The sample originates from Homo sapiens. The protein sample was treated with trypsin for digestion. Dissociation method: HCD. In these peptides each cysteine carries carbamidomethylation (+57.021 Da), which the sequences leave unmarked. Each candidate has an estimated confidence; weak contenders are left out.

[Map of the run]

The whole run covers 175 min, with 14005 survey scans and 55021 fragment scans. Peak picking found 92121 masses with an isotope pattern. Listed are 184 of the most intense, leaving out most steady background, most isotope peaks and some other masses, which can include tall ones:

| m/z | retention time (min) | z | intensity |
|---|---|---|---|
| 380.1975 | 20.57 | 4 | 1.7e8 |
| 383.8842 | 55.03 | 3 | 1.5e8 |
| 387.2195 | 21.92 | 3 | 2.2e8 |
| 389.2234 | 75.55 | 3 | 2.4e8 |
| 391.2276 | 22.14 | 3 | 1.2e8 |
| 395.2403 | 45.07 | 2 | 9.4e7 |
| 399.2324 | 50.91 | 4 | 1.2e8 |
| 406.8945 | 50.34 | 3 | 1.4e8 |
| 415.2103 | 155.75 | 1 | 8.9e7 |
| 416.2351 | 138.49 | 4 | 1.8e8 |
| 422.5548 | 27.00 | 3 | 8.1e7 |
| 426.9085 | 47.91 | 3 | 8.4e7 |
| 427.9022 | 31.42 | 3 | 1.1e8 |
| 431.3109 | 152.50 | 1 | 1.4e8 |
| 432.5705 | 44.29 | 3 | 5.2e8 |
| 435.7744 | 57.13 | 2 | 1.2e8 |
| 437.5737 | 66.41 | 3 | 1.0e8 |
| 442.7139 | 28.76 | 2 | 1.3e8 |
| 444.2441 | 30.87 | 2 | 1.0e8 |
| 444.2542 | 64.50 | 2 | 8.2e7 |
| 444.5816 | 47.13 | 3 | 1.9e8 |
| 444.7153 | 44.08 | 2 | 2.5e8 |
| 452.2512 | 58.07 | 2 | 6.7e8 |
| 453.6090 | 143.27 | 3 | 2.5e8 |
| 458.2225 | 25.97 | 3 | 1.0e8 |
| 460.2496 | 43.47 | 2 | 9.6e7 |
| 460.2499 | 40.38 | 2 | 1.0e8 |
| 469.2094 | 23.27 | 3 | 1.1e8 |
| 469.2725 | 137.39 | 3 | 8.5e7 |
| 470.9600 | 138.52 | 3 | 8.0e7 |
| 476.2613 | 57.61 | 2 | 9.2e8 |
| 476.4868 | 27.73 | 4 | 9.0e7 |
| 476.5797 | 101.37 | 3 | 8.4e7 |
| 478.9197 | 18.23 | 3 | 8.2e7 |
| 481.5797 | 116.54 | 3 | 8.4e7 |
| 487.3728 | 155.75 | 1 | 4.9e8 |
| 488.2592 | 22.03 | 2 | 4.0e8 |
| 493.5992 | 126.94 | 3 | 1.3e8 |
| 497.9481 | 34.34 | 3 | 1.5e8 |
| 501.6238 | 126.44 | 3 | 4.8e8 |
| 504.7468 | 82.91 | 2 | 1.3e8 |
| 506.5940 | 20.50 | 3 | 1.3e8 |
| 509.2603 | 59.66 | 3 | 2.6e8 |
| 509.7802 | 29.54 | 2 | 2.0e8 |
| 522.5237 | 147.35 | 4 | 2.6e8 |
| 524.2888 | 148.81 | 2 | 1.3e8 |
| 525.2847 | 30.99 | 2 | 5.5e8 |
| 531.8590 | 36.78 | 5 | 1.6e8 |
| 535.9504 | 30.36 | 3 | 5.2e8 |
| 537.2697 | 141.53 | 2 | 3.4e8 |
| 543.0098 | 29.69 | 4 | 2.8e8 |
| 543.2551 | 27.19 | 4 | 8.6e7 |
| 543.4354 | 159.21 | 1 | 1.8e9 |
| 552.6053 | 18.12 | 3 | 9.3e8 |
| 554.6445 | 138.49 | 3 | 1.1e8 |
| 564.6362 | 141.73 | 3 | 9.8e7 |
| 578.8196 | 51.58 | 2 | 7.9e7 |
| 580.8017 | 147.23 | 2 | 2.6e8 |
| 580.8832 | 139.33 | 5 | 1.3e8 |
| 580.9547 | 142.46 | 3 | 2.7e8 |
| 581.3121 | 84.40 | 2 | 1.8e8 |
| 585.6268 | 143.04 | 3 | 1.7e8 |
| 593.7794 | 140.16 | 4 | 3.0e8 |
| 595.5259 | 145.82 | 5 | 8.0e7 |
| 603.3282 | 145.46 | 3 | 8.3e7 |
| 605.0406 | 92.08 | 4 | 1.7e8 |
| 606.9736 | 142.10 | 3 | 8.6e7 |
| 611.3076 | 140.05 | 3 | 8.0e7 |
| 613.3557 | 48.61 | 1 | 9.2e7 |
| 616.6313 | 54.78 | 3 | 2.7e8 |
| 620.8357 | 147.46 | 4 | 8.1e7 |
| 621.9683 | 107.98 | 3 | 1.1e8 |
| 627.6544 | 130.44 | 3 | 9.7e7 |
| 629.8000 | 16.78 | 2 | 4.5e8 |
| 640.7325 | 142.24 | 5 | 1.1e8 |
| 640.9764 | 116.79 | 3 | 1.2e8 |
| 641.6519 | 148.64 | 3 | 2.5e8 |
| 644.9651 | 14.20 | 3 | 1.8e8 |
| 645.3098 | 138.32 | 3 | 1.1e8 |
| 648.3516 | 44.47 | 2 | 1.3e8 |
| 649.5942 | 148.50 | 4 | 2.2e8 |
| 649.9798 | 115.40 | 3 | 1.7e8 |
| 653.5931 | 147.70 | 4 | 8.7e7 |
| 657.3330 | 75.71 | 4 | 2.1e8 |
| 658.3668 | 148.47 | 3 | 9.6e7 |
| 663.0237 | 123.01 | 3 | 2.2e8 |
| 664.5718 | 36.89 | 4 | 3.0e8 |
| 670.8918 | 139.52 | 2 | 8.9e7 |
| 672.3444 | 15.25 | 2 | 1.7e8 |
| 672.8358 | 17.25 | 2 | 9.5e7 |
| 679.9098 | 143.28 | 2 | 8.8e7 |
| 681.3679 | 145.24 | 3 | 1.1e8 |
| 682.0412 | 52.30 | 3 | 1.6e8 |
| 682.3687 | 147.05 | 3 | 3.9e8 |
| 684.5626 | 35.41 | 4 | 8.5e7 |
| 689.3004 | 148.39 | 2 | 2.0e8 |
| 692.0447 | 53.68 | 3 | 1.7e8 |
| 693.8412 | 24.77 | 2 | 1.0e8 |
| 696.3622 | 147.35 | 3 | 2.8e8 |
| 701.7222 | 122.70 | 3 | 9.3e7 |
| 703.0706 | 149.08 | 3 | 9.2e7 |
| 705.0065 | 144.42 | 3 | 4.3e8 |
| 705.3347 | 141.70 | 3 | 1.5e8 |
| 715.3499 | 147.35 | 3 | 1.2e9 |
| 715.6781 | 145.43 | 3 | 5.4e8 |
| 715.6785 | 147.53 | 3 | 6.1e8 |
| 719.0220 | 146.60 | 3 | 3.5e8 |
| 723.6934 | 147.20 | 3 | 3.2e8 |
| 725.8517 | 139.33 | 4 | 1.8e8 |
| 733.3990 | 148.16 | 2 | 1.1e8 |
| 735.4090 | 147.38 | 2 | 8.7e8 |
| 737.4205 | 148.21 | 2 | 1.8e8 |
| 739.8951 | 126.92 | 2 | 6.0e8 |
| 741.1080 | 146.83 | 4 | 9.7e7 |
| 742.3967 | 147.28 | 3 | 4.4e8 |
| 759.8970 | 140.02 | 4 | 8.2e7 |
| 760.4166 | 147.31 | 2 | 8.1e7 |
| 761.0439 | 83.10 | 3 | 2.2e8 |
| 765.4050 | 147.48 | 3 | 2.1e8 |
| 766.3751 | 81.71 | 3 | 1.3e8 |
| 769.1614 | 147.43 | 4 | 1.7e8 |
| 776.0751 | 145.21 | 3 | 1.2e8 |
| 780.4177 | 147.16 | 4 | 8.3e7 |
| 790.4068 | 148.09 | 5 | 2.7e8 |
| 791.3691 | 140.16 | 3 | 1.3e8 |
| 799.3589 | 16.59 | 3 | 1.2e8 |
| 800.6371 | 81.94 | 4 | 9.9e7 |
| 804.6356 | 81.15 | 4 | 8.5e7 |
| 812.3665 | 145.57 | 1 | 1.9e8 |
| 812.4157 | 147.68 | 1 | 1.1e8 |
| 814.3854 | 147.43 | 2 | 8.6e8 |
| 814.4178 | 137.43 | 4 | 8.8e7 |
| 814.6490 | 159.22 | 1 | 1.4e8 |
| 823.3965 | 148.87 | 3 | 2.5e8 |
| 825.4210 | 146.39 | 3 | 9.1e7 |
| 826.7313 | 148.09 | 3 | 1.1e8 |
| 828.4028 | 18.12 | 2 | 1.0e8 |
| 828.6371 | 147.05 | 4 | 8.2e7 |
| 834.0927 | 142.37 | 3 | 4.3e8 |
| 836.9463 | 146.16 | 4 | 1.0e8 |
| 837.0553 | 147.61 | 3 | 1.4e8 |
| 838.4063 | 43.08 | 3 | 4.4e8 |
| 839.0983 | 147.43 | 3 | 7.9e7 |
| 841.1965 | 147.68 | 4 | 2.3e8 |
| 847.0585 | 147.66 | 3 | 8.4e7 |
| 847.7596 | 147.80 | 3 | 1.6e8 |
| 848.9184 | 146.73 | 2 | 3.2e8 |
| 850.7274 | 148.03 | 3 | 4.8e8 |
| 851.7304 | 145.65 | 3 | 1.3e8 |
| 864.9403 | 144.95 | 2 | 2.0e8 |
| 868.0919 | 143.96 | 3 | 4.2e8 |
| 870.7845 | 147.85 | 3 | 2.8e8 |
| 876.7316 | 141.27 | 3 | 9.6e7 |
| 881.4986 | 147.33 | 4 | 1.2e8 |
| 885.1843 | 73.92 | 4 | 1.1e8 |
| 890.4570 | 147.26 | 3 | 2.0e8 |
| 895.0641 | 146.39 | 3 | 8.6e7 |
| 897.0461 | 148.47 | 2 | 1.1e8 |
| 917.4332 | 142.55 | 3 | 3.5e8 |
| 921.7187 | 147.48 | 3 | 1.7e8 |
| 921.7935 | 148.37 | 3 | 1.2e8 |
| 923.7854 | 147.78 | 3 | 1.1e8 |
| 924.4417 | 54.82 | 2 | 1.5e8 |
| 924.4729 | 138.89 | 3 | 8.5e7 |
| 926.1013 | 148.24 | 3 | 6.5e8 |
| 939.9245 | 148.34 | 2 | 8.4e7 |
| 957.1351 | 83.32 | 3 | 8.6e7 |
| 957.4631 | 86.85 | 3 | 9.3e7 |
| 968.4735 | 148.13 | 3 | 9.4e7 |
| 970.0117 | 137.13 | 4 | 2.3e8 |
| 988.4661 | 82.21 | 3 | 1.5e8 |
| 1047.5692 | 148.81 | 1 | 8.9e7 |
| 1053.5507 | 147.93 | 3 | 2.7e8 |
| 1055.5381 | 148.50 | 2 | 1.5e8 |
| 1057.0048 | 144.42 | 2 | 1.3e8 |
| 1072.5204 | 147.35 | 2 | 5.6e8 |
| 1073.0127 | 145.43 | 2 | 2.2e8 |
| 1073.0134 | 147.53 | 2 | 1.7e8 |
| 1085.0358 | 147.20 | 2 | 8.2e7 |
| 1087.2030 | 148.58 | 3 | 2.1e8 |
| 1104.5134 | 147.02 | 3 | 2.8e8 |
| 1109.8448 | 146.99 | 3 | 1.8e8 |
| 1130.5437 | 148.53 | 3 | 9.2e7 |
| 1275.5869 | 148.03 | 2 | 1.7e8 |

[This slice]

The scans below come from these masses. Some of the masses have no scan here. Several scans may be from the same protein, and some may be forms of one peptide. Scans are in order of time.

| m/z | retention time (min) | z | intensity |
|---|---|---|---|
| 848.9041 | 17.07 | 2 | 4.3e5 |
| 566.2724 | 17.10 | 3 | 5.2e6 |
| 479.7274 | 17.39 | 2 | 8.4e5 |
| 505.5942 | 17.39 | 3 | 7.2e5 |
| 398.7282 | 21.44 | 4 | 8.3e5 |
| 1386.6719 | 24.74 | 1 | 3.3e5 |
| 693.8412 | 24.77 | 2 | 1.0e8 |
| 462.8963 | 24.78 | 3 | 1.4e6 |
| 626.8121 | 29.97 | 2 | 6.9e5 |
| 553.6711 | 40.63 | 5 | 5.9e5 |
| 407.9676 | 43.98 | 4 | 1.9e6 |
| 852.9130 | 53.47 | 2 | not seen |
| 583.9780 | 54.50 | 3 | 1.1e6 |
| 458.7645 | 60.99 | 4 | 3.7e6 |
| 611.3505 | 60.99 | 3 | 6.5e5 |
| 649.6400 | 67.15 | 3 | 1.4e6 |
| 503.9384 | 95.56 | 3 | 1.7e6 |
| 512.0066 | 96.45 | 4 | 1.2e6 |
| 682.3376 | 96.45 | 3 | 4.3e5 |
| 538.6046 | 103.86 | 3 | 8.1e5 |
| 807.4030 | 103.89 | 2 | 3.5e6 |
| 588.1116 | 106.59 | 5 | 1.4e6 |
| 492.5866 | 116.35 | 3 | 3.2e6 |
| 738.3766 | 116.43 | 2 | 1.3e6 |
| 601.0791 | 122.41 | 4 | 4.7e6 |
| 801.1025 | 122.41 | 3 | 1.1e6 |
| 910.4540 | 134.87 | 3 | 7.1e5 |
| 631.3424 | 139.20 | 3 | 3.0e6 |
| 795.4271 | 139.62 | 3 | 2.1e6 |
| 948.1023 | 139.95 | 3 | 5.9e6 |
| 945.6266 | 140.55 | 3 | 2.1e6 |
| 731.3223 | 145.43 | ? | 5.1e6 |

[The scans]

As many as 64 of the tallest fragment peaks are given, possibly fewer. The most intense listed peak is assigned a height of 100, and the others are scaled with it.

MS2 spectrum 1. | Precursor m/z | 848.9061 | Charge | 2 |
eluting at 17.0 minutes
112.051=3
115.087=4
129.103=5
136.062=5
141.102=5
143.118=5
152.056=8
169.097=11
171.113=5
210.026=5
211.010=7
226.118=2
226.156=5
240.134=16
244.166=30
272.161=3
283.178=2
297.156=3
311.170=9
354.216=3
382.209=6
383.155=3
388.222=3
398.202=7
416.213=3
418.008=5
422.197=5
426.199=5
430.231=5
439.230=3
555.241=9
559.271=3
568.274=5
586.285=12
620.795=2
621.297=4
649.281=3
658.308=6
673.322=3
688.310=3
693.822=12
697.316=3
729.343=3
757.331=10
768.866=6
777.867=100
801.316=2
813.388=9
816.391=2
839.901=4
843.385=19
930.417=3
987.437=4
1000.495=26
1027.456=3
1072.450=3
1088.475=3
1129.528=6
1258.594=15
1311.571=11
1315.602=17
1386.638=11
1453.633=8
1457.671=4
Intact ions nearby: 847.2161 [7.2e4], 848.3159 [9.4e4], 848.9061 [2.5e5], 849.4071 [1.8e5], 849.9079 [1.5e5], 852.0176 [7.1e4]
Ion assignments: 115.087: a(2) | 129.103: y(1)-H2O | 141.102: internal AP-CO | 169.097: internal AP | 226.156: y(2)-H2O | 240.134: b(3) | 244.166: y(2) | 283.178: a(4) | 297.156: internal PAAG | 311.170: b(4) | 354.216: a(5) | 382.209: b(5) | 426.199: internal PAAGE | 430.231: y(4) | 439.230: b(6) | 555.241: internal PAAGEE | 559.271: y(5) | 568.274: b(7) | 620.795: y(11)-H2O^2 | 658.308: y(12)^2 | 688.310: y(6) | 693.822: y(13)^2 | 697.316: b(8) | 729.343: y(14)^2 | 768.866: y(15)-H2O^2 | 777.867: y(15)^2 | 813.388: y(16)^2 | 839.901: p-H2O^2 | 1000.495: y(9) | 1129.528: y(10) | 1258.594: y(11) | 1315.602: y(12) | 1386.638: y(13) | 1453.633: b(15) | 1457.671: y(14)
Call: AAPAAGEEPSKEEGEPK
P(correct): 99%
Source protein: Brain acid soluble protein 1 (BASP1, P80723)

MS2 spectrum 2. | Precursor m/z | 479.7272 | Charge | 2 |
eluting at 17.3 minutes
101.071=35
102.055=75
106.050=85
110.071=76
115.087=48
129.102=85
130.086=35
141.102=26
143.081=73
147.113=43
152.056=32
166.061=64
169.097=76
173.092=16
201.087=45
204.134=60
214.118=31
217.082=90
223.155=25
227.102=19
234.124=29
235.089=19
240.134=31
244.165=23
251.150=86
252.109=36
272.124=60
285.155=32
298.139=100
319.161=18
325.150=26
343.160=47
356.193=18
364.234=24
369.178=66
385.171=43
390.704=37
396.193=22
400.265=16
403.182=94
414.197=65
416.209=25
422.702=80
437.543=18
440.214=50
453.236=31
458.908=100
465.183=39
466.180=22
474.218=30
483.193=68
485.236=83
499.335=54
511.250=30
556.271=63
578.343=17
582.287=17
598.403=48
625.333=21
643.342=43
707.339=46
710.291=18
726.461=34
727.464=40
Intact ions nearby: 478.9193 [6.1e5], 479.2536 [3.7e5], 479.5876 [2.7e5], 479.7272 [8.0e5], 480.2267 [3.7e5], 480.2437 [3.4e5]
Ion assignments: 102.055: E immonium | 106.050: y(1) | 115.087: a(2) | 143.081: b(2) | 214.118: internal AAA | 217.082: y(2)-H2O | 235.089: y(2) | 240.134: internal AAP | 272.124: b(3) | 285.155: internal AAAA | 298.139: internal PAE | 325.150: b(4)-H2O | 343.160: b(4) | 369.178: internal APAE | 385.171: y(4)-H2O | 403.182: y(4) | 414.197: b(5) | 474.218: y(5) | 485.236: b(6) | 556.271: b(7)
Call: AAEAAAAPAES
P(correct): 99%
Source protein: Brain acid soluble protein 1 (BASP1, P80723)

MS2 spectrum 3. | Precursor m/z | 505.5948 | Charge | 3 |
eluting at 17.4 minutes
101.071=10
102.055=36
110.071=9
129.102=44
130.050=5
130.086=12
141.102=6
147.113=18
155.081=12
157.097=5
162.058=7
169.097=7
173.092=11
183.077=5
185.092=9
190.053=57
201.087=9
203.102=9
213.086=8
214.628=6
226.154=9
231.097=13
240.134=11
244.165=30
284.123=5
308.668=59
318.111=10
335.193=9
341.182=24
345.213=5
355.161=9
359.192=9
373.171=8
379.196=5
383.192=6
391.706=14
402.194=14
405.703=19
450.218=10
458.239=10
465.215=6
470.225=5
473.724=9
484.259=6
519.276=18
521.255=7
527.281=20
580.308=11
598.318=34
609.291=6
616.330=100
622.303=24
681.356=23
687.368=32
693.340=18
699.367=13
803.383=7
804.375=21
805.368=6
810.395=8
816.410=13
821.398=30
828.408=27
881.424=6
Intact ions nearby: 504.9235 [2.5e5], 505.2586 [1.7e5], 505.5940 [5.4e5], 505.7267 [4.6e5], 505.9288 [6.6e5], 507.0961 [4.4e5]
Ion assignments: 102.055: E immonium | 129.102: y(1)-H2O | 130.086: y(1)-NH3 | 141.102: internal PA-CO | 147.113: y(1) | 155.081: internal AT-H2O | 157.097: internal PS-CO | 169.097: internal PA | 173.092: internal AT | 183.077: internal EA-H2O | 185.092: internal PS | 201.087: internal EA | 203.102: internal ET-CO | 213.086: internal ET-H2O | 226.154: y(2)-H2O | 231.097: internal ET | 240.134: b(2)-H2O | 244.165: y(2) | 308.668: y(6)^2 | 341.182: b(3)-H2O | 345.213: y(3) | 359.192: b(3) | 373.171: internal AATE | 405.703: b(8)-H2O^2 | 470.225: internal PAATE | 519.276: y(5) | 527.281: b(5) | 580.308: b(6)-H2O | 598.318: b(6) | 616.330: y(6) | 681.356: b(7)-H2O | 687.368: y(7) | 699.367: b(7) | 810.395: b(8)-H2O | 816.410: y(8) | 828.408: b(8)
Call: KETPAATEAPSSTPK
P(correct): 99%
Source protein: Brain acid soluble protein 1 (BASP1, P80723)

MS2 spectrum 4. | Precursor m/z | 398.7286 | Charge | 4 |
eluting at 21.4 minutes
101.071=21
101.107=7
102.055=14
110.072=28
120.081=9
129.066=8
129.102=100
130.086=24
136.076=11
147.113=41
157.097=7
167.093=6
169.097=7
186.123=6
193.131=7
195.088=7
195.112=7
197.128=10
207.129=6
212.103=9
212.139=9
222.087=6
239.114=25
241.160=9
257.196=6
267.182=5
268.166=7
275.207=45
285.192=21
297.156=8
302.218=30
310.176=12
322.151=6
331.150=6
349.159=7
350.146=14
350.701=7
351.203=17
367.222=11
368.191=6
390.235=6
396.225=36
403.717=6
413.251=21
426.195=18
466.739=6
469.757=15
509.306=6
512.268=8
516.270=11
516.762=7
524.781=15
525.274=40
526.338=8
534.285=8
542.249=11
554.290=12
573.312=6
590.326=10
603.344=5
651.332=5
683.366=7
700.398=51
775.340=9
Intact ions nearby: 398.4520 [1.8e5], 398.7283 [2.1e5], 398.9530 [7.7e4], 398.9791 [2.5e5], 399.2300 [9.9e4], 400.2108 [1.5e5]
Ion assignments: 101.071: Q immonium | 101.107: a(1) | 110.072: H immonium | 129.102: y(1)-H2O | 130.086: y(1)-NH3 | 147.113: y(1) | 157.097: internal GV | 169.097: b(2)-NH3 | 186.123: b(2) | 207.129: b(4)^2 | 212.103: internal PN | 239.114: internal TH | 257.196: a(3) | 267.182: b(3)-H2O | 268.166: b(3)-NH3 | 275.207: y(2) | 285.192: b(3) | 349.159: internal HPN | 350.701: y(6)^2 | 390.235: y(3) | 396.225: b(4)-NH3 | 413.251: b(4) | 426.195: internal PNVD | 469.757: y(8)^2 | 509.306: b(5)-NH3 | 524.781: y(9)-H2O^2 | 525.274: y(9)-NH3^2 | 526.338: b(5) | 554.290: internal PNVDK | 590.326: y(10)^2 | 603.344: y(5) | 683.366: y(6)-NH3 | 700.398: y(6)
Call: KGVQLQTHPNVDKK
P(correct): 99%
Source protein: Coatomer subunit delta (ARCN1, P48444)

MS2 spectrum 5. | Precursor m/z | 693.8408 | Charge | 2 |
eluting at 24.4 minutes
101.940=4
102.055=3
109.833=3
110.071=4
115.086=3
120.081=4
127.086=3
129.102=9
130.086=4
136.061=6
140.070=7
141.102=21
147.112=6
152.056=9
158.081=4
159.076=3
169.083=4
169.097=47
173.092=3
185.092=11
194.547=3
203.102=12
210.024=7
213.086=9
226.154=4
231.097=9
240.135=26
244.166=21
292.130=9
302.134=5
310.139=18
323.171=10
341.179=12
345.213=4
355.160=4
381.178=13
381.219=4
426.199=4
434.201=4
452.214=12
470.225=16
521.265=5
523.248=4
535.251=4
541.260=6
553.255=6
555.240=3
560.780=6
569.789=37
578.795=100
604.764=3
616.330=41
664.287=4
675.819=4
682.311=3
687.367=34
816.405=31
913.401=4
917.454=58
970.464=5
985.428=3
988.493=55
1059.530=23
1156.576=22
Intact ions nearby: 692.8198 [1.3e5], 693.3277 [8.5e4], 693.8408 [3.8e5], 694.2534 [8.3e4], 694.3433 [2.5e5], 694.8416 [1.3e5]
Against scan 3, the neutral mass is about 128.10 Da lighter. Recurring here: scan 3's y(1), y(2), y(3), y(6), y(7) and y(8). Shifted by that mass: that scan's b(3) to 231.097 (b(2) here), b(6) to 470.225 (b(5) here).
Ion assignments: 102.055: a(1) | 129.102: y(1)-H2O | 130.086: y(1)-NH3 | 141.102: internal PA-CO | 147.112: y(1) | 169.097: internal PA | 173.092: internal AT | 185.092: internal PS | 203.102: a(2) | 213.086: b(2)-H2O | 226.154: y(2)-H2O | 231.097: b(2) | 240.135: internal PAA | 244.166: y(2) | 302.134: internal ATE | 310.139: b(3)-H2O | 341.179: internal TPAA | 345.213: y(3) | 381.178: b(4)-H2O | 452.214: b(5)-H2O | 470.225: b(5) | 521.265: y(11)-H2O^2 | 541.260: internal PAATEA | 553.255: b(6)-H2O | 569.789: y(12)-H2O^2 | 578.795: y(12)^2 | 616.330: y(6) | 687.367: y(7) | 816.405: y(8) | 917.454: y(9) | 988.493: y(10) | 1059.530: y(11) | 1156.576: y(12)
Call: ETPAATEAPSSTPK
P(correct): 99%
Source protein: Brain acid soluble protein 1 (BASP1, P80723)

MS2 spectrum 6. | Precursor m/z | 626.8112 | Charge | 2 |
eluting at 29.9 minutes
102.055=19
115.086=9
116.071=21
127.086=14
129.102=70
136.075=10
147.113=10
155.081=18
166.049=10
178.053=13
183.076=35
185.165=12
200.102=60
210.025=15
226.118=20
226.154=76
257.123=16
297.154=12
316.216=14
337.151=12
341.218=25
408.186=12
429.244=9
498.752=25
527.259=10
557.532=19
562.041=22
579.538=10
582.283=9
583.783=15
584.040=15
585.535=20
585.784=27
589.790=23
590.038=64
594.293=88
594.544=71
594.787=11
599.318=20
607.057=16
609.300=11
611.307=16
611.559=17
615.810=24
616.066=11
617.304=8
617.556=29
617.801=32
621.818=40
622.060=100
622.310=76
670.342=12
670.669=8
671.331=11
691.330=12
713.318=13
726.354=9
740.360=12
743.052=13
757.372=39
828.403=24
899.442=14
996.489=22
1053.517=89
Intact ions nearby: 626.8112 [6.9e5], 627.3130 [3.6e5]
Ion assignments: 102.055: E immonium | 116.071: y(1) | 183.076: b(2)-NH3 | 200.102: b(2) | 226.118: internal GPA | 226.154: y(2)-H2O | 257.123: b(3) | 297.154: internal GPAA | 337.151: b(4)-NH3 | 341.218: y(3) | 408.186: b(5)-NH3 | 498.752: y(10)^2 | 527.259: y(11)^2 | 582.283: y(5)-NH3 | 617.801: p-H2O^2 | 670.342: y(6) | 757.372: y(7) | 828.403: y(8) | 899.442: y(9) | 996.489: y(10) | 1053.517: y(11)
Call: AQGPAASAEEPKP
P(correct): 99%
Source protein: Brain acid soluble protein 1 (BASP1, P80723)

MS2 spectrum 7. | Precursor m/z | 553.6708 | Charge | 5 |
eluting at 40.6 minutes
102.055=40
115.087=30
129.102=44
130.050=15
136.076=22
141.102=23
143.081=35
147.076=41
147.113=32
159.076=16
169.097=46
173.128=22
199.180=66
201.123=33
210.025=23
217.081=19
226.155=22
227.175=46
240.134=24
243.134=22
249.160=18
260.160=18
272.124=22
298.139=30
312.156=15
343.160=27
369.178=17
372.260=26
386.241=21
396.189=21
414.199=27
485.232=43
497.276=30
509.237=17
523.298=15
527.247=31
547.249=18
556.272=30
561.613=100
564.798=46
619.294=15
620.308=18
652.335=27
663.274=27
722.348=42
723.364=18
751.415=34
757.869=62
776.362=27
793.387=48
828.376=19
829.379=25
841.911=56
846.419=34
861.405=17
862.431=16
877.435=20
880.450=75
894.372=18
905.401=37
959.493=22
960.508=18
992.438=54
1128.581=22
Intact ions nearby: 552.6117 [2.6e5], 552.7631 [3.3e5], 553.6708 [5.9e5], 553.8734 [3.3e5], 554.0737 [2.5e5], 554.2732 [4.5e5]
Compared with scan 2, this peptide measures about 1805.88 Da heavier. The peaks in common include scan 2's b(2), b(3), b(4), b(5), b(6) and b(7).
Ion assignments: 102.055: E immonium | 115.087: a(2) | 129.102: y(1)-H2O | 143.081: b(2) | 147.113: y(1) | 240.134: internal AAP | 272.124: b(3) | 298.139: internal PAE | 343.160: b(4) | 369.178: internal APAE | 372.260: y(3) | 396.189: b(5)-H2O | 414.199: b(5) | 485.232: b(6) | 527.247: internal PAESAA | 556.272: b(7) | 561.613: y(16)^3 | 564.798: y(10)^2 | 620.308: y(11)-H2O^2 | 722.348: y(13)^2 | 757.869: y(14)^2 | 793.387: y(15)^2 | 841.911: y(16)^2 | 877.435: y(17)^2 | 1128.581: y(10)
Call: AAEAAAAPAESAAPAAGEEPSKEEGEPKK
P(correct): 99%
Source protein: Brain acid soluble protein 1 (BASP1, P80723)
Likely also present: LLEVEHPAAK, 2+, precursor 553.81. Ions: 227.175: b(2) | 386.241: y(4) | 523.298: y(5) | 880.450: y(8) | 960.508: b(9)

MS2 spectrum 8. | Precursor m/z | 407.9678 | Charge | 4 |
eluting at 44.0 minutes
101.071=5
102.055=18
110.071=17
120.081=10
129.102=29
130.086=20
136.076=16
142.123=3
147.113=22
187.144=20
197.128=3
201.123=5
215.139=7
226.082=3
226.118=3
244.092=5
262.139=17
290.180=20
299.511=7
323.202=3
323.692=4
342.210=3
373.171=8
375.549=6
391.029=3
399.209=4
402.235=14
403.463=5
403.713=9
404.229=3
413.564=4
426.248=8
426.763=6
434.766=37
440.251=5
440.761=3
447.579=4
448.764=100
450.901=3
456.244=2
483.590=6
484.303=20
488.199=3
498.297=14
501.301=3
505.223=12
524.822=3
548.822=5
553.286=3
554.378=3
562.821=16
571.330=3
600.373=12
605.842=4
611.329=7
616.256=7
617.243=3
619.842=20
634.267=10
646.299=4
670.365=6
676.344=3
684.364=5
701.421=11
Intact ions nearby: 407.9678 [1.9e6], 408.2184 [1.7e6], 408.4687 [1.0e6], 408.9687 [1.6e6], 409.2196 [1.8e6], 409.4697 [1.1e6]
Ion assignments: 102.055: E immonium | 110.071: H immonium | 129.102: y(1)-H2O | 130.086: y(1)-NH3 | 136.076: Y immonium | 147.113: y(1) | 226.082: internal EN-H2O | 244.092: internal EN | 262.139: y(2) | 299.511: b(7)^3 | 323.692: b(5)^2 | 373.171: y(3)-H2O | 375.549: b(9)^3 | 403.463: p-H2O^4 | 403.713: p-NH3^4 | 413.564: b(10)^3 | 440.251: b(7)-NH3^2 | 448.764: b(7)^2 | 488.199: y(4)-NH3 | 498.297: b(8)^2 | 505.223: y(4) | 562.821: b(9)^2 | 611.329: b(10)-NH3^2 | 616.256: y(5)-H2O | 617.243: y(5)-NH3 | 619.842: b(10)^2 | 634.267: y(5) | 684.364: b(11)^2
Call: YGRIRLHVENEDK
P(correct): 99%
Source protein: Coatomer subunit delta (ARCN1, P48444)

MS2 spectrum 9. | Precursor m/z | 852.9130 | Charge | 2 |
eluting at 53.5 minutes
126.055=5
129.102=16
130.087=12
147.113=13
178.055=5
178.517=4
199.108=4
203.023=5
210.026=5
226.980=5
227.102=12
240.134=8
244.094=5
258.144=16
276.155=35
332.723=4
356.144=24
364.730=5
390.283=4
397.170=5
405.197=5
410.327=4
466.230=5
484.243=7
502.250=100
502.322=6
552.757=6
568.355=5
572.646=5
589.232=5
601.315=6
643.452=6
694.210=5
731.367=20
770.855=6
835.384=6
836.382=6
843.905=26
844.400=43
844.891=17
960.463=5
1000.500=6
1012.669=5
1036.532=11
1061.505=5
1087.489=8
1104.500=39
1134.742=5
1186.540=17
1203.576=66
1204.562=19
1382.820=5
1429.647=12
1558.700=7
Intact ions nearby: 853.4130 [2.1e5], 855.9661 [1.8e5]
Ion assignments: 129.102: y(1)-H2O | 130.087: y(1)-NH3 | 147.113: y(1) | 199.108: internal PE-CO | 227.102: internal PE | 244.094: b(2) | 258.144: y(2)-H2O | 276.155: y(2) | 356.144: internal PEE | 405.197: y(3) | 484.243: y(4)-H2O | 502.250: y(4) | 552.757: b(9)^2 | 589.232: b(5)-NH3 | 601.315: y(5) | 731.367: y(12)^2 | 770.855: b(13)-H2O^2 | 843.905: p-H2O^2 | 844.400: y(7) | 1000.500: y(8) | 1087.489: b(9)-NH3 | 1104.500: b(9) | 1186.540: b(10)-NH3 | 1203.576: b(10) | 1429.647: b(12) | 1558.700: b(13)
Call: QDYQAVRNEVPEEK
P(correct): 99%
Source protein: Plasma membrane calcium-transporting ATPase 4 (ATP2B4, P23634)

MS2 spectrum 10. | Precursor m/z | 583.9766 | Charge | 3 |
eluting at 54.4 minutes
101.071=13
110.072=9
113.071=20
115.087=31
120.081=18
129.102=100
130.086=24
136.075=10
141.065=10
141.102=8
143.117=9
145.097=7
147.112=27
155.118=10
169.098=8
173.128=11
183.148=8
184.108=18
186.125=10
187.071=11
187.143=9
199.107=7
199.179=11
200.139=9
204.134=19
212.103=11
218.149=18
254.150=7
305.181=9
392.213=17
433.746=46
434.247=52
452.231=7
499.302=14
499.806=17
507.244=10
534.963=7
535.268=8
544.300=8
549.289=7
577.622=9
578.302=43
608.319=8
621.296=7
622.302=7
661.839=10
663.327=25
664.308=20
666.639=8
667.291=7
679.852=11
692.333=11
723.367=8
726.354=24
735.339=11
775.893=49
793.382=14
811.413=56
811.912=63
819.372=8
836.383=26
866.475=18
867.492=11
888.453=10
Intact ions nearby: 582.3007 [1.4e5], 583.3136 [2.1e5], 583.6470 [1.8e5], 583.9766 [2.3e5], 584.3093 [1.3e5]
Ion assignments: 101.071: Q immonium | 120.081: F immonium | 129.102: y(1)-H2O | 130.086: y(1)-NH3 | 141.102: b(3)-H2O^2 | 147.112: y(1) | 186.125: y(2)-H2O | 200.139: b(2) | 204.134: y(2) | 305.181: y(3) | 392.213: y(4) | 507.244: y(5) | 544.300: b(9)^2 | 578.302: p-NH3^3 | 661.839: y(12)^2 | 663.327: y(7) | 679.852: b(12)^2 | 723.367: b(13)^2 | 726.354: y(13)^2 | 775.893: y(14)^2 | 811.413: y(15)^2 | 811.912: y(15)^2 iso1
Call: KAVEQRDFIGVDSTGK
P(correct): 99%
Source protein: Translation initiation factor eIF2B subunit gamma (EIF2B3, Q9NR50)

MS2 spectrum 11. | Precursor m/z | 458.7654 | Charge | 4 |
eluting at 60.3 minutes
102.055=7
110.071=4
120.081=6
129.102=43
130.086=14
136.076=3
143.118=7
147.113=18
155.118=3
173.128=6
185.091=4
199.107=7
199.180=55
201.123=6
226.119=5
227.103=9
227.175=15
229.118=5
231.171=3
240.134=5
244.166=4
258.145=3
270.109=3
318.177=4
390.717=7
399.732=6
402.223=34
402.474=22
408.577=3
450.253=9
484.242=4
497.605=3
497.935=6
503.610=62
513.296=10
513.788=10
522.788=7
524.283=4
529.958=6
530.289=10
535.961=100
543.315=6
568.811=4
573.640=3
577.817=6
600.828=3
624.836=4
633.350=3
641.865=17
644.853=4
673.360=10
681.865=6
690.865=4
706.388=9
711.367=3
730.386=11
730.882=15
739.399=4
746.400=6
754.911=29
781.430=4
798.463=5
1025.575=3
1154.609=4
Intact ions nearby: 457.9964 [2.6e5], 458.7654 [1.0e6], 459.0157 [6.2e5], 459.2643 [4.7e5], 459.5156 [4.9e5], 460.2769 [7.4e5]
Ion assignments: 102.055: E immonium | 129.102: y(1)-H2O | 130.086: y(1)-NH3 | 147.113: y(1) | 199.107: internal PE-CO | 199.180: a(2) | 227.103: internal PE | 227.175: b(2) | 240.134: internal EK-H2O | 258.145: internal EK | 318.177: y(3) | 399.732: y(7)^2 | 402.223: y(15)^4 | 402.474: y(15)^4 iso1 | 484.242: internal PEKE | 503.610: y(14)^3 | 513.296: y(10)^2 | 535.961: y(15)^3 | 568.811: y(11)-H2O^2 | 577.817: y(11)^2 | 633.350: y(12)-NH3^2 | 641.865: y(12)^2 | 706.388: y(13)^2 | 746.400: y(14)-NH3^2 | 754.911: y(14)^2 | 781.430: y(7)-NH3 | 798.463: y(7) | 1025.575: y(10)
Call: ILPPEKEGGLPRQVGNK
P(correct): 99%
Source protein: Plasma membrane calcium-transporting ATPase 4 (ATP2B4, P23634)

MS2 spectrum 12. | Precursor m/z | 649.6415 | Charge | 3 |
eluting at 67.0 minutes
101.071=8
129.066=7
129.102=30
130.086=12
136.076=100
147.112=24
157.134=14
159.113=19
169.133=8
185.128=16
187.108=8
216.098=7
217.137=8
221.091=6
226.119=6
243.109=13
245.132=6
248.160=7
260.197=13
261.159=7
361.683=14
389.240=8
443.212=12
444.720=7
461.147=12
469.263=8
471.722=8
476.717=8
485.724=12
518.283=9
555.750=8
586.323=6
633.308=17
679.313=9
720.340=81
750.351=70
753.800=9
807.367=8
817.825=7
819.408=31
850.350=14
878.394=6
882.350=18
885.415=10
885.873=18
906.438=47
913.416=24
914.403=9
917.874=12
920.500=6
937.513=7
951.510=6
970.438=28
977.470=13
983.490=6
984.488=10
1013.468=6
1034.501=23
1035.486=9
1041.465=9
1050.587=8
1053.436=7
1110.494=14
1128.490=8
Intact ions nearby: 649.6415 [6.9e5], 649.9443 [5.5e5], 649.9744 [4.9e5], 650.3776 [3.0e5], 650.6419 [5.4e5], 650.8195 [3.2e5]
Ion assignments: 101.071: Q immonium | 129.066: internal GA | 129.102: y(1)-H2O | 130.086: y(1)-NH3 | 136.076: Y immonium | 147.112: y(1) | 159.113: internal SV-CO | 187.108: internal SV | 216.098: b(2) | 221.091: internal YG | 260.197: y(2) | 389.240: y(3) | 444.720: y(8)-H2O^2 | 461.147: internal SDEE | 476.717: b(9)-H2O^2 | 485.724: b(9)^2 | 518.283: y(4) | 555.750: b(11)-H2O^2 | 633.308: y(5) | 679.313: b(6) | 720.340: y(6) | 750.351: b(7) | 819.408: y(7) | 885.415: a(8) | 906.438: y(8) | 913.416: b(8) | 970.438: b(9) | 977.470: y(9) | 1034.501: y(10) | 1041.465: b(10) | 1110.494: b(11)-H2O
Call: SQRYSGAYGASVSDEELK
P(correct): 99%
Source protein: MICOS complex subunit MIC19 (CHCHD3, Q9NX63)

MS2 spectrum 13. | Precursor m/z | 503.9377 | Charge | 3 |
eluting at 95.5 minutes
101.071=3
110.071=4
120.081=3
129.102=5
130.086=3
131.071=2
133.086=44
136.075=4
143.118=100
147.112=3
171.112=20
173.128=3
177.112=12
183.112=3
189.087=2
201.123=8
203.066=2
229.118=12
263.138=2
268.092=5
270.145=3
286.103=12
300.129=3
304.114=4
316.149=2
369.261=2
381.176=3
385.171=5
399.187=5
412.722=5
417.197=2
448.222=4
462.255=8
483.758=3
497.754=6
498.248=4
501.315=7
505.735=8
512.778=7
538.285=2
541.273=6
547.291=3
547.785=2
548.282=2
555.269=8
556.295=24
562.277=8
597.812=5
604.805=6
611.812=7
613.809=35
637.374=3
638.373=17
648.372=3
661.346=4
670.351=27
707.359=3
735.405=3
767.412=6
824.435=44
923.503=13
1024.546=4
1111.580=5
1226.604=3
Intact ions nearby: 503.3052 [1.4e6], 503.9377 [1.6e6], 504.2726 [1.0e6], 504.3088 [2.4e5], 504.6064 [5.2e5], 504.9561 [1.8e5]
Ion assignments: 101.071: Q immonium | 110.071: H immonium | 143.118: a(2) | 171.112: b(2) | 173.128: internal TV-CO | 183.112: internal TV-H2O | 189.087: internal ST | 201.123: internal TV | 203.066: internal DS | 229.118: internal ID | 286.103: internal DST-H2O | 304.114: internal DST | 316.149: internal IDS | 412.722: y(7)^2 | 417.197: internal IDST | 462.255: y(8)^2 | 501.315: y(4) | 512.778: y(9)^2 | 547.291: y(10)-H2O^2 | 547.785: y(10)-NH3^2 | 548.282: y(10)-NH3^2 iso1 | 556.295: y(10)^2 | 604.805: y(11)-H2O^2 | 613.809: y(11)^2 | 638.373: y(5) | 661.346: y(12)-H2O^2 | 670.351: y(12)^2 | 767.412: y(6) | 824.435: y(7) | 923.503: y(8) | 1024.546: y(9) | 1111.580: y(10) | 1226.604: y(11)
Call: GIIDSTVGEHRQVV
P(correct): 99%
Source protein: Plasma membrane calcium-transporting ATPase 4 (ATP2B4, P23634)

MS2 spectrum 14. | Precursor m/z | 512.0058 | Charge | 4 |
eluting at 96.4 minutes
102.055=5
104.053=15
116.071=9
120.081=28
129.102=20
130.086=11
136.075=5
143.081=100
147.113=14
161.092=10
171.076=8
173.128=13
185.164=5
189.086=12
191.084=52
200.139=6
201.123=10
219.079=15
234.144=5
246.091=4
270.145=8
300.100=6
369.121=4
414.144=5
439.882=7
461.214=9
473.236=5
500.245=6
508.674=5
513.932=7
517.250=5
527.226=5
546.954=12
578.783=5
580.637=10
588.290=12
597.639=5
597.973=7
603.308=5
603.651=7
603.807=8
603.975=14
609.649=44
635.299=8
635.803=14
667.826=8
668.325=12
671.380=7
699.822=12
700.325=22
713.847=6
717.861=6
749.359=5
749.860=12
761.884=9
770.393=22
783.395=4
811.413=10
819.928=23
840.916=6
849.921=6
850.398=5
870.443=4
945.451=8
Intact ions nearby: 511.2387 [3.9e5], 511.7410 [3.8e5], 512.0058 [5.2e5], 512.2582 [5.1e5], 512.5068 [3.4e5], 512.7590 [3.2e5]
Ion assignments: 104.053: M immonium | 120.081: F immonium | 129.102: y(1)-H2O | 130.086: y(1)-NH3 | 136.075: Y immonium | 147.113: y(1) | 161.092: internal ST-CO | 171.076: internal ST-H2O | 173.128: internal TV-CO | 189.086: internal ST | 191.084: a(2) | 201.123: internal TV | 219.079: b(2) | 234.144: y(2) | 473.236: y(8)^2 | 513.932: y(13)^3 | 546.954: y(14)^3 | 578.783: y(10)^2 | 580.637: y(15)^3 | 609.649: y(16)^3 | 635.803: y(11)^2 | 713.847: y(12)^2 | 761.884: y(13)-NH3^2 | 770.393: y(13)^2 | 811.413: y(14)-NH3^2 | 819.928: y(14)^2 | 945.451: y(8)
Call: SMSTVIRNPNGGFRMYSK
P(correct): 99%
Source protein: Plasma membrane calcium-transporting ATPase 4 (ATP2B4, P23634)

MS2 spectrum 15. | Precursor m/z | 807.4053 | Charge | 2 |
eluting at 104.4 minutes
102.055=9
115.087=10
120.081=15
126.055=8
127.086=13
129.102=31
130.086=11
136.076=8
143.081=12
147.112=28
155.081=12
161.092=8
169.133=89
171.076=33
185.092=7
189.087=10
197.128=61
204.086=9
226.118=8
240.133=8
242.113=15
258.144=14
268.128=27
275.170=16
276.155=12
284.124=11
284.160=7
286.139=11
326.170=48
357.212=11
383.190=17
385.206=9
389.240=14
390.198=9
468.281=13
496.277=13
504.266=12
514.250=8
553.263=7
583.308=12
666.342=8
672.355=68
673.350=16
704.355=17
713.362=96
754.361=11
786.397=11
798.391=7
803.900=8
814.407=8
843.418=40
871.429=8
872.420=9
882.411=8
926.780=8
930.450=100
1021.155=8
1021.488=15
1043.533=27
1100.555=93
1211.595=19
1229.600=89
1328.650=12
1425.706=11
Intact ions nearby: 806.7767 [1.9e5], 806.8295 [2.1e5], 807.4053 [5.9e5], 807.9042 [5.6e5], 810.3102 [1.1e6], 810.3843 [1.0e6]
Ion assignments: 102.055: E immonium | 129.102: y(1)-H2O | 130.086: y(1)-NH3 | 147.112: y(1) | 161.092: a(2) | 169.133: internal PV-CO | 171.076: b(2)-H2O | 185.092: internal SP | 189.087: b(2) | 197.128: internal PV | 258.144: a(3) | 268.128: b(3)-H2O | 276.155: y(2) | 284.124: internal PAD | 284.160: internal SPV | 286.139: b(3) | 326.170: internal PVE | 357.212: a(4) | 383.190: internal PVEG | 385.206: b(4) | 389.240: y(3) | 496.277: internal PVEGL | 504.266: y(4) | 514.250: b(5) | 553.263: b(6)-H2O | 583.308: internal PVEGLS | 666.342: b(7)-H2O | 672.355: y(6) | 704.355: y(14)-H2O^2 | 713.362: y(14)^2 | 786.397: y(7) | 798.391: p-H2O^2 | 843.418: y(8) | 930.450: y(9) | 1021.488: b(11)-H2O | 1043.533: y(10) | 1100.555: y(11) | 1211.595: y(12)-H2O | 1229.600: y(12) | 1425.706: y(14)
Call: TSPVEGLSGNPADLEK
P(correct): 99%
Source protein: Plasma membrane calcium-transporting ATPase 4 (ATP2B4, P23634)

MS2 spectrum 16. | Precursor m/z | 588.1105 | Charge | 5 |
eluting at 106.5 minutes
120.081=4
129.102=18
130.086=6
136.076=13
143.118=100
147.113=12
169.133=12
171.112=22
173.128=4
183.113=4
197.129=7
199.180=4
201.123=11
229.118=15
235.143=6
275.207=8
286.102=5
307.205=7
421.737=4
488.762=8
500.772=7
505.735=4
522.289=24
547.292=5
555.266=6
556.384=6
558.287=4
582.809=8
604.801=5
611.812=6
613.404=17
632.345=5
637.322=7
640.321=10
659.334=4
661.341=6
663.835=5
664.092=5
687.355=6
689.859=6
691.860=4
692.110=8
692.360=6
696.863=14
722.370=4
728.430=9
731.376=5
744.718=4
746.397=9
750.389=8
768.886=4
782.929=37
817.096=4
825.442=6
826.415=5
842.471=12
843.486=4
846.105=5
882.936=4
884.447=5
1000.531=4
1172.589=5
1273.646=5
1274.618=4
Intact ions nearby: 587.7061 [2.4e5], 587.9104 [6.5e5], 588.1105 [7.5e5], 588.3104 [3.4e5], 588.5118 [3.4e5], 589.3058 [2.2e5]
Ion assignments: 129.102: y(1)-H2O | 130.086: y(1)-NH3 | 143.118: a(2) | 147.113: y(1) | 171.112: b(2) | 173.128: internal TV-CO | 183.113: internal TV-H2O | 201.123: internal TV | 229.118: internal ID | 275.207: y(2) | 307.205: y(6)^2 | 421.737: y(8)^2 | 500.772: y(10)^2 | 556.384: y(5) | 558.287: y(11)^2 | 613.404: y(6) | 637.322: y(13)^2 | 696.863: b(13)^2 | 722.370: y(15)^2 | 728.430: y(7) | 731.376: y(21)^3 | 746.397: b(14)^2 | 750.389: y(22)^3 | 817.096: y(24)^3 | 825.442: y(8)-NH3 | 842.471: y(8) | 846.105: y(25)^3 | 884.447: y(26)^3 | 1000.531: y(10) | 1172.589: y(12) | 1273.646: y(13)
Call: GIIDSTVGEHRQVVAVTGDGTNDGPALKK with an M+2 precursor
P(correct): 99%
Source protein: Plasma membrane calcium-transporting ATPase 4 (ATP2B4, P23634)

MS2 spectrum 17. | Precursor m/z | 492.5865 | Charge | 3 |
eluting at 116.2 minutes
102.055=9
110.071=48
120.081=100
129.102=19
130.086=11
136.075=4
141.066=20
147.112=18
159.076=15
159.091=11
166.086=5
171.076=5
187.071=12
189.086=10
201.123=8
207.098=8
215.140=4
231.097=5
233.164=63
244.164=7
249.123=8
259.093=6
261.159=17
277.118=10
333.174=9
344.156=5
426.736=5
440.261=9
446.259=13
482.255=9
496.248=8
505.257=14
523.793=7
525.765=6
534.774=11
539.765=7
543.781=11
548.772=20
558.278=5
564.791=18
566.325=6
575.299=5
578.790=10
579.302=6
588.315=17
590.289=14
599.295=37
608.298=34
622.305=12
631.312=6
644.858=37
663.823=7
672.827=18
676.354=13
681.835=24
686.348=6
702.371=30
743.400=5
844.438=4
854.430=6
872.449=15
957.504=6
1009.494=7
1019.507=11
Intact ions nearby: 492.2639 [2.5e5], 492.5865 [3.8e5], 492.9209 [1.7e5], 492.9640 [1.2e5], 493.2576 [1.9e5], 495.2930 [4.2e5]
Ion assignments: 102.055: y(1)-H2O | 110.071: H immonium | 120.081: F immonium | 141.066: internal AS-H2O | 159.076: internal AS | 189.086: y(2)-H2O | 207.098: y(2) | 231.097: internal EE-CO | 233.164: a(2) | 249.123: internal FE-CO | 259.093: internal EE | 261.159: b(2) | 277.118: internal FE | 344.156: y(3) | 534.774: y(10)-H2O^2 | 543.781: y(10)^2 | 599.295: y(11)-H2O^2 | 608.298: y(11)^2 | 672.827: y(12)-H2O^2 | 681.835: y(12)^2 | 844.438: y(8) | 957.504: y(9)
Call: LFEELVRASSHST
P(correct): 99%
Source protein: Isoform M1 of Pyruvate kinase PKM (PKM, P14618-2)

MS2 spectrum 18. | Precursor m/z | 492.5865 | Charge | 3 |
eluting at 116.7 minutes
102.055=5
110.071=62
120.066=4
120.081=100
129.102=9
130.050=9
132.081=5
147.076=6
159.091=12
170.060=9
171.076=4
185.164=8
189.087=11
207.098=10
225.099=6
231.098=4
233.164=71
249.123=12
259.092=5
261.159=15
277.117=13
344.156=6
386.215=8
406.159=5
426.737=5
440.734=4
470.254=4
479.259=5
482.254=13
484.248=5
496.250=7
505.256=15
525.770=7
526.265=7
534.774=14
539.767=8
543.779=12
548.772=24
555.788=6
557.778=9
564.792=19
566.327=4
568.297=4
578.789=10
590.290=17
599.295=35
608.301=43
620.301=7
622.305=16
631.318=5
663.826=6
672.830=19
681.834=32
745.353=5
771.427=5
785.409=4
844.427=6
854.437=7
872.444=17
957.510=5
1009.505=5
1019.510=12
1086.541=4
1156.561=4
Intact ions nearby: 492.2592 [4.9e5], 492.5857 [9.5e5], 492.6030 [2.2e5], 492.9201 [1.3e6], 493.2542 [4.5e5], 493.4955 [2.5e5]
The same precursor as scan 17. Shared peaks include that scan's b(2), y(2), y(3), y(8), y(9), y(10)^2, y(11)^2 and y(12)^2.
Ion assignments: 102.055: y(1)-H2O | 110.071: H immonium | 120.066: y(1) | 120.081: F immonium | 189.087: y(2)-H2O | 207.098: y(2) | 225.099: internal SH | 231.098: internal EE-CO | 233.164: a(2) | 249.123: internal FE-CO | 259.092: internal EE | 261.159: b(2) | 277.117: internal FE | 344.156: y(3) | 406.159: internal FEE | 470.254: y(9)-H2O^2 | 479.259: y(9)^2 | 534.774: y(10)-H2O^2 | 543.779: y(10)^2 | 599.295: y(11)-H2O^2 | 608.301: y(11)^2 | 672.830: y(12)-H2O^2 | 681.834: y(12)^2 | 745.353: y(7) | 844.427: y(8) | 957.510: y(9) | 1086.541: y(10)
Call: LFEELVRASSHST
P(correct): 99%
Source protein: Isoform M1 of Pyruvate kinase PKM (PKM, P14618-2)

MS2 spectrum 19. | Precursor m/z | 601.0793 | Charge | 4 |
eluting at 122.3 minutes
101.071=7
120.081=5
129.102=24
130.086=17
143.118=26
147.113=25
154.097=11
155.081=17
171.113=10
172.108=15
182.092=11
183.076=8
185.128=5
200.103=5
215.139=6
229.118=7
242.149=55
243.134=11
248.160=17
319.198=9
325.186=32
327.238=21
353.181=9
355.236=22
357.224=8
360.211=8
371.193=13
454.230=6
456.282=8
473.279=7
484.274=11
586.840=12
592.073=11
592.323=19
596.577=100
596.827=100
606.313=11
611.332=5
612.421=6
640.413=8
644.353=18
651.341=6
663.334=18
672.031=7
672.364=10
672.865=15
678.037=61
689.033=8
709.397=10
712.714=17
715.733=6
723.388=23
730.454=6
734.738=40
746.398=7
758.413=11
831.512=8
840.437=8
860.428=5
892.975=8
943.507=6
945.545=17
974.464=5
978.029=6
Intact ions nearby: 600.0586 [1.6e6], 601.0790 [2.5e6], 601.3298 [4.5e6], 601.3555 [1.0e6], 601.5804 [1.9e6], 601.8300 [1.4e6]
Ion assignments: 101.071: a(1) | 129.102: y(1)-H2O | 130.086: y(1)-NH3 | 143.118: internal GI-CO | 147.113: y(1) | 171.113: internal GI | 172.108: a(2) | 182.092: b(2)-H2O | 183.076: b(2)-NH3 | 185.128: internal AI | 200.103: b(2) | 215.139: internal IT | 242.149: internal AGI | 248.160: y(2) | 319.198: y(3) | 353.181: b(4)-NH3 | 357.224: internal TVR | 454.230: b(5)-NH3 | 473.279: y(9)^2 | 586.840: y(11)^2 | 596.577: p-H2O^4 | 596.827: p-NH3^4 | 606.313: b(12)-H2O^2 | 611.332: y(17)^3 | 644.353: y(12)^2 | 663.334: b(13)-H2O^2 | 672.865: y(13)^2 | 678.037: y(19)^3 | 709.397: b(7)-NH3 | 715.733: y(20)^3 | 723.388: y(14)^2 | 730.454: y(7) | 734.738: y(21)^3 | 758.413: y(22)^3 | 840.437: b(8)-NH3 | 945.545: y(9)
Call: QAGITVRMVTGDNINTARAIATK
P(correct): 99%
Source protein: Plasma membrane calcium-transporting ATPase 4 (ATP2B4, P23634)

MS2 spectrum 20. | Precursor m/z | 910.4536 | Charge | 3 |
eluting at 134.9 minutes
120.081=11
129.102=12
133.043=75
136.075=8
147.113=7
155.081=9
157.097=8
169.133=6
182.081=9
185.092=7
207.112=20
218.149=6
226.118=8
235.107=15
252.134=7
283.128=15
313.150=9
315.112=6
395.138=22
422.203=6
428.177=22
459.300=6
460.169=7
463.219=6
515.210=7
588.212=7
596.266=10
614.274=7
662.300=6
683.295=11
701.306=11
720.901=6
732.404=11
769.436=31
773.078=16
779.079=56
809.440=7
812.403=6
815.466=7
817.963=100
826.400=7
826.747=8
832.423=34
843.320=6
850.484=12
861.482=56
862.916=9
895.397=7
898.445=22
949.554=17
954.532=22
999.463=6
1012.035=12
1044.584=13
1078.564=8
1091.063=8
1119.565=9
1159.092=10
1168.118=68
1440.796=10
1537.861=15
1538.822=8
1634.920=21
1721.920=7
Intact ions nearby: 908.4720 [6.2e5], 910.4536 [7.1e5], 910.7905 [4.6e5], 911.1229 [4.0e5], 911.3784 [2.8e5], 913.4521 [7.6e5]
Ion assignments: 120.081: F immonium | 129.102: y(1)-H2O | 133.043: C(cam) immonium | 147.113: y(1) | 155.081: internal PG | 157.097: internal SP-CO | 185.092: internal SP | 207.112: a(2) | 235.107: b(2) | 313.150: internal PGGT | 315.112: internal CPG | 395.138: b(3) | 428.177: internal PGGTD | 459.300: y(4) | 515.210: internal PGGTDS | 588.212: b(6)-H2O | 720.901: y(13)^2 | 769.436: y(14)^2 | 779.079: y(23)^3 | 809.440: y(15)-NH3^2 | 815.466: y(7) | 817.963: y(15)^2 | 832.423: y(24)^3 | 861.482: y(16)^2 | 954.532: y(18)^2 | 1012.035: y(19)^2 | 1044.584: y(9) | 1091.063: y(21)^2 | 1159.092: y(23)-H2O^2 | 1168.118: y(23)^2 | 1440.796: y(13) | 1537.861: y(14) | 1634.920: y(15)
Call: SFCPGGTDSVSPPPSVITQENLGRVK
P(correct): 99%
Source protein: (E3-independent) E2 ubiquitin-conjugating enzyme (UBE2O, Q9C0C9)

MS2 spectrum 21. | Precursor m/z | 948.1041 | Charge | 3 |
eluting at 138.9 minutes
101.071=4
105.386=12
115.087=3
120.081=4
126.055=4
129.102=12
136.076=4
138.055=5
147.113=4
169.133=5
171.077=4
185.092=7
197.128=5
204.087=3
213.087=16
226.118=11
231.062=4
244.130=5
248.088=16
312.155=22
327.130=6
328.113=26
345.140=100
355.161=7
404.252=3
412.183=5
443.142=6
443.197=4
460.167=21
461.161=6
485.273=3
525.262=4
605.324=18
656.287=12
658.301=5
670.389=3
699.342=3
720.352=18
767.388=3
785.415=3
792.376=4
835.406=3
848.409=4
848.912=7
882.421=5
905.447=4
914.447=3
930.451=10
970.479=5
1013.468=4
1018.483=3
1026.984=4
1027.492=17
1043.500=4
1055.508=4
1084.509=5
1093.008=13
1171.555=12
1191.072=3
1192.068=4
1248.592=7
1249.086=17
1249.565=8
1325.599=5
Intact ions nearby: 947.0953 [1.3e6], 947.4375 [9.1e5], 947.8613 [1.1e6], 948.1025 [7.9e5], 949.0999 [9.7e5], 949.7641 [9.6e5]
Ion assignments: no ion series assigned
Call: no reliable match

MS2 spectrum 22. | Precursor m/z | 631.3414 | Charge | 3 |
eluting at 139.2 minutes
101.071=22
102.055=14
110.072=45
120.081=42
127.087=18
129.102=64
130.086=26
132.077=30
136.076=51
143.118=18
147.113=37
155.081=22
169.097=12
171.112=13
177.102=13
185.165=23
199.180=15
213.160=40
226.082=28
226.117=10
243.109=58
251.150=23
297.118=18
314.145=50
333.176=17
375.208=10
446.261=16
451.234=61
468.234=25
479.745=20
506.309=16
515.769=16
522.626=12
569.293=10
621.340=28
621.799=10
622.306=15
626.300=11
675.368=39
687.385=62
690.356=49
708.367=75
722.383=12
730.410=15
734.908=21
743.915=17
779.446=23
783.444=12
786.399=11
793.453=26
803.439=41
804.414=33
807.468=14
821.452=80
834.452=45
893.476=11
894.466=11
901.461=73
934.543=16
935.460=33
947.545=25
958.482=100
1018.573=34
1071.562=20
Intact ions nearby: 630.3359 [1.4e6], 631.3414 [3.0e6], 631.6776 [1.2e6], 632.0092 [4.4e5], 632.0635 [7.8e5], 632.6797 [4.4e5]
Ion assignments: 101.071: Q immonium | 102.055: E immonium | 110.072: H immonium | 127.087: internal GP-CO | 129.102: y(1)-H2O | 130.086: y(1)-NH3 | 143.118: internal IG-CO | 147.113: y(1) | 155.081: internal GP | 171.112: internal IG | 185.165: internal LV-CO | 213.160: internal LV | 251.150: b(2) | 333.176: y(3) | 446.261: y(4) | 451.234: y(8)^2 | 479.745: y(9)^2 | 506.309: b(5) | 569.293: internal PETQI | 621.340: b(6) | 675.368: y(6) | 690.356: b(7)-H2O | 708.367: b(7) | 786.399: y(7)-H2O | 793.453: a(8) | 803.439: b(8)-H2O | 804.414: y(7) | 821.452: b(8) | 901.461: y(8) | 934.543: b(9) | 958.482: y(9) | 1071.562: y(10)
Call: HLVGVDSLIGPETQIGEK
P(correct): 99%
Source protein: Translation initiation factor eIF2B subunit gamma (EIF2B3, Q9NR50)

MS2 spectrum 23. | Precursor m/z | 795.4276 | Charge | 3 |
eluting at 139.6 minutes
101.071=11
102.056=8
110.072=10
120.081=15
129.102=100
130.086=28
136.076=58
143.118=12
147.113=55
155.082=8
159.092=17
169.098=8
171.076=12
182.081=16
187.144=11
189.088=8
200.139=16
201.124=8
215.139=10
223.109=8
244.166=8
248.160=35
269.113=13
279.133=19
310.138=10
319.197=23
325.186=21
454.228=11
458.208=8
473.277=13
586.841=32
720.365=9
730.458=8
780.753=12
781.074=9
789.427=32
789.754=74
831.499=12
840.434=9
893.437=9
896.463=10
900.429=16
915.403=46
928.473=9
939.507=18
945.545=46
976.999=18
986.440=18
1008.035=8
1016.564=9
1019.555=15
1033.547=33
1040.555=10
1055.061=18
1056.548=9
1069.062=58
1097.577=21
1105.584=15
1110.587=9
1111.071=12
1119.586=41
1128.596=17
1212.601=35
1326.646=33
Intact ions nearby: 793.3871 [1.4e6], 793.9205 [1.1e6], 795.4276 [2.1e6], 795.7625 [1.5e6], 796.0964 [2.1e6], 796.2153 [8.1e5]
Compared with scan 19, the neutral mass is about 17.03 Da lighter. Recurring here: scan 19's y(1), y(2), y(3), y(7), y(9), y(9)^2 and y(11)^2.
Ion assignments: 101.071: Q immonium | 129.102: y(1)-H2O | 130.086: y(1)-NH3 | 147.113: y(1) | 155.082: a(2) | 187.144: internal IT-CO | 201.124: internal TV | 215.139: internal IT | 248.160: y(2) | 319.197: y(3) | 454.228: b(5) | 473.277: y(9)^2 | 586.841: y(11)^2 | 720.365: b(14)^2 | 730.458: y(7) | 789.427: p-H2O^3 | 789.754: p-NH3^3 | 831.499: y(8) | 840.434: b(8) | 939.507: b(9) | 945.545: y(9) | 976.999: b(19)^2 | 1008.035: y(19)-NH3^2 | 1033.547: b(20)^2 | 1040.555: b(10) | 1069.062: b(21)^2 | 1097.577: b(11) | 1110.587: b(22)-H2O^2 | 1111.071: b(22)-NH3^2 | 1119.586: b(22)^2 | 1212.601: b(12) | 1326.646: b(13)
Call: (pyro)-QAGITVRMVTGDNINTARAIATK
P(correct): 99%
Source protein: Plasma membrane calcium-transporting ATPase 4 (ATP2B4, P23634)

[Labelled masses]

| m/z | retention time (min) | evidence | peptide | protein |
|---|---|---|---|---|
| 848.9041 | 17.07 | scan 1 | AAPAAGEEPSKEEGEPK | BASP1 |
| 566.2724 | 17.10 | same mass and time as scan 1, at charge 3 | AAPAAGEEPSKEEGEPK | BASP1 |
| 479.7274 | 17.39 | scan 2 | AAEAAAAPAES | BASP1 |
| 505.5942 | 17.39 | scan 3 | KETPAATEAPSSTPK | BASP1 |
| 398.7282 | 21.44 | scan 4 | KGVQLQTHPNVDKK | ARCN1 |
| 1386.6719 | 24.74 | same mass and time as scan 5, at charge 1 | ETPAATEAPSSTPK | BASP1 |
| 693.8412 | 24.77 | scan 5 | ETPAATEAPSSTPK | BASP1 |
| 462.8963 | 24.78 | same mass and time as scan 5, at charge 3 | ETPAATEAPSSTPK | BASP1 |
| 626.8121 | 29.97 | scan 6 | AQGPAASAEEPKP | BASP1 |
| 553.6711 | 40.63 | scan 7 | AAEAAAAPAESAAPAAGEEPSKEEGEPKK | BASP1 |
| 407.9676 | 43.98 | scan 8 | YGRIRLHVENEDK | ARCN1 |
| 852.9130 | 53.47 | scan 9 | QDYQAVRNEVPEEK | ATP2B4 |
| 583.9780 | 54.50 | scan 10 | KAVEQRDFIGVDSTGK | EIF2B3 |
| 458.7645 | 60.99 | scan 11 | ILPPEKEGGLPRQVGNK | ATP2B4 |
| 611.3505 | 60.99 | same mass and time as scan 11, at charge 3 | ILPPEKEGGLPRQVGNK | ATP2B4 |
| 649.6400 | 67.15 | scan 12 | SQRYSGAYGASVSDEELK | CHCHD3 |
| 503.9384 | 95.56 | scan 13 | GIIDSTVGEHRQVV | ATP2B4 |
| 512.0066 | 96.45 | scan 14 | SMSTVIRNPNGGFRMYSK | ATP2B4 |
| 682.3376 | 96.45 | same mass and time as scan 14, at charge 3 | SMSTVIRNPNGGFRMYSK | ATP2B4 |
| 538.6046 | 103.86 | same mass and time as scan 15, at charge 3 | TSPVEGLSGNPADLEK | ATP2B4 |
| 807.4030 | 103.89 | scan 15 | TSPVEGLSGNPADLEK | ATP2B4 |
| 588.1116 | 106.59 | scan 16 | GIIDSTVGEHRQVVAVTGDGTNDGPALKK with an M+2 precursor | ATP2B4 |
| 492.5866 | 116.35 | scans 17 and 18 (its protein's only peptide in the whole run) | LFEELVRASSHST | PKM (rests on one peptide) |
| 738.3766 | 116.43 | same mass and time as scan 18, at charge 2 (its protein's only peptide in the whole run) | LFEELVRASSHST | PKM (rests on one peptide) |
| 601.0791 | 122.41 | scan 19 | QAGITVRMVTGDNINTARAIATK | ATP2B4 |
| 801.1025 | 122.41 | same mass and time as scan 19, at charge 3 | QAGITVRMVTGDNINTARAIATK | ATP2B4 |
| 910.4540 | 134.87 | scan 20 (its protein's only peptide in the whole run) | SFCPGGTDSVSPPPSVITQENLGRVK | UBE2O (rests on one peptide) |
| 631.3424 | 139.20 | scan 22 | HLVGVDSLIGPETQIGEK | EIF2B3 |
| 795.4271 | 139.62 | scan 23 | (pyro)-QAGITVRMVTGDNINTARAIATK | ATP2B4 |
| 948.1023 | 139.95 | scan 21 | no label | - |
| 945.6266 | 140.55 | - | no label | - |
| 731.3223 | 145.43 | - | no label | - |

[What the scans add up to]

- Scans 1, 2, 3, 5, 6 and 7: 6 peptides of Brain acid soluble protein 1 (BASP1, P80723). These scans cover residues 122-150 and 184-211 of its 227 residues.
- Scans 4 and 8: 2 peptides of Coatomer subunit delta (ARCN1, P48444). These scans cover residues 310-336 of its 511 residues.
- Scans 9, 11, 13, 14, 15, 16, 19 and 23: 7 peptides of Plasma membrane calcium-transporting ATPase 4 (ATP2B4, P23634). These scans cover residues 60-75, 518-534, 548-561, 574-591, 687-709 and 767-795 of its 1241 residues.
- Scans 10 and 22: 2 peptides of Translation initiation factor eIF2B subunit gamma (EIF2B3, Q9NR50). These scans cover residues 150-165 and 350-367 of its 452 residues.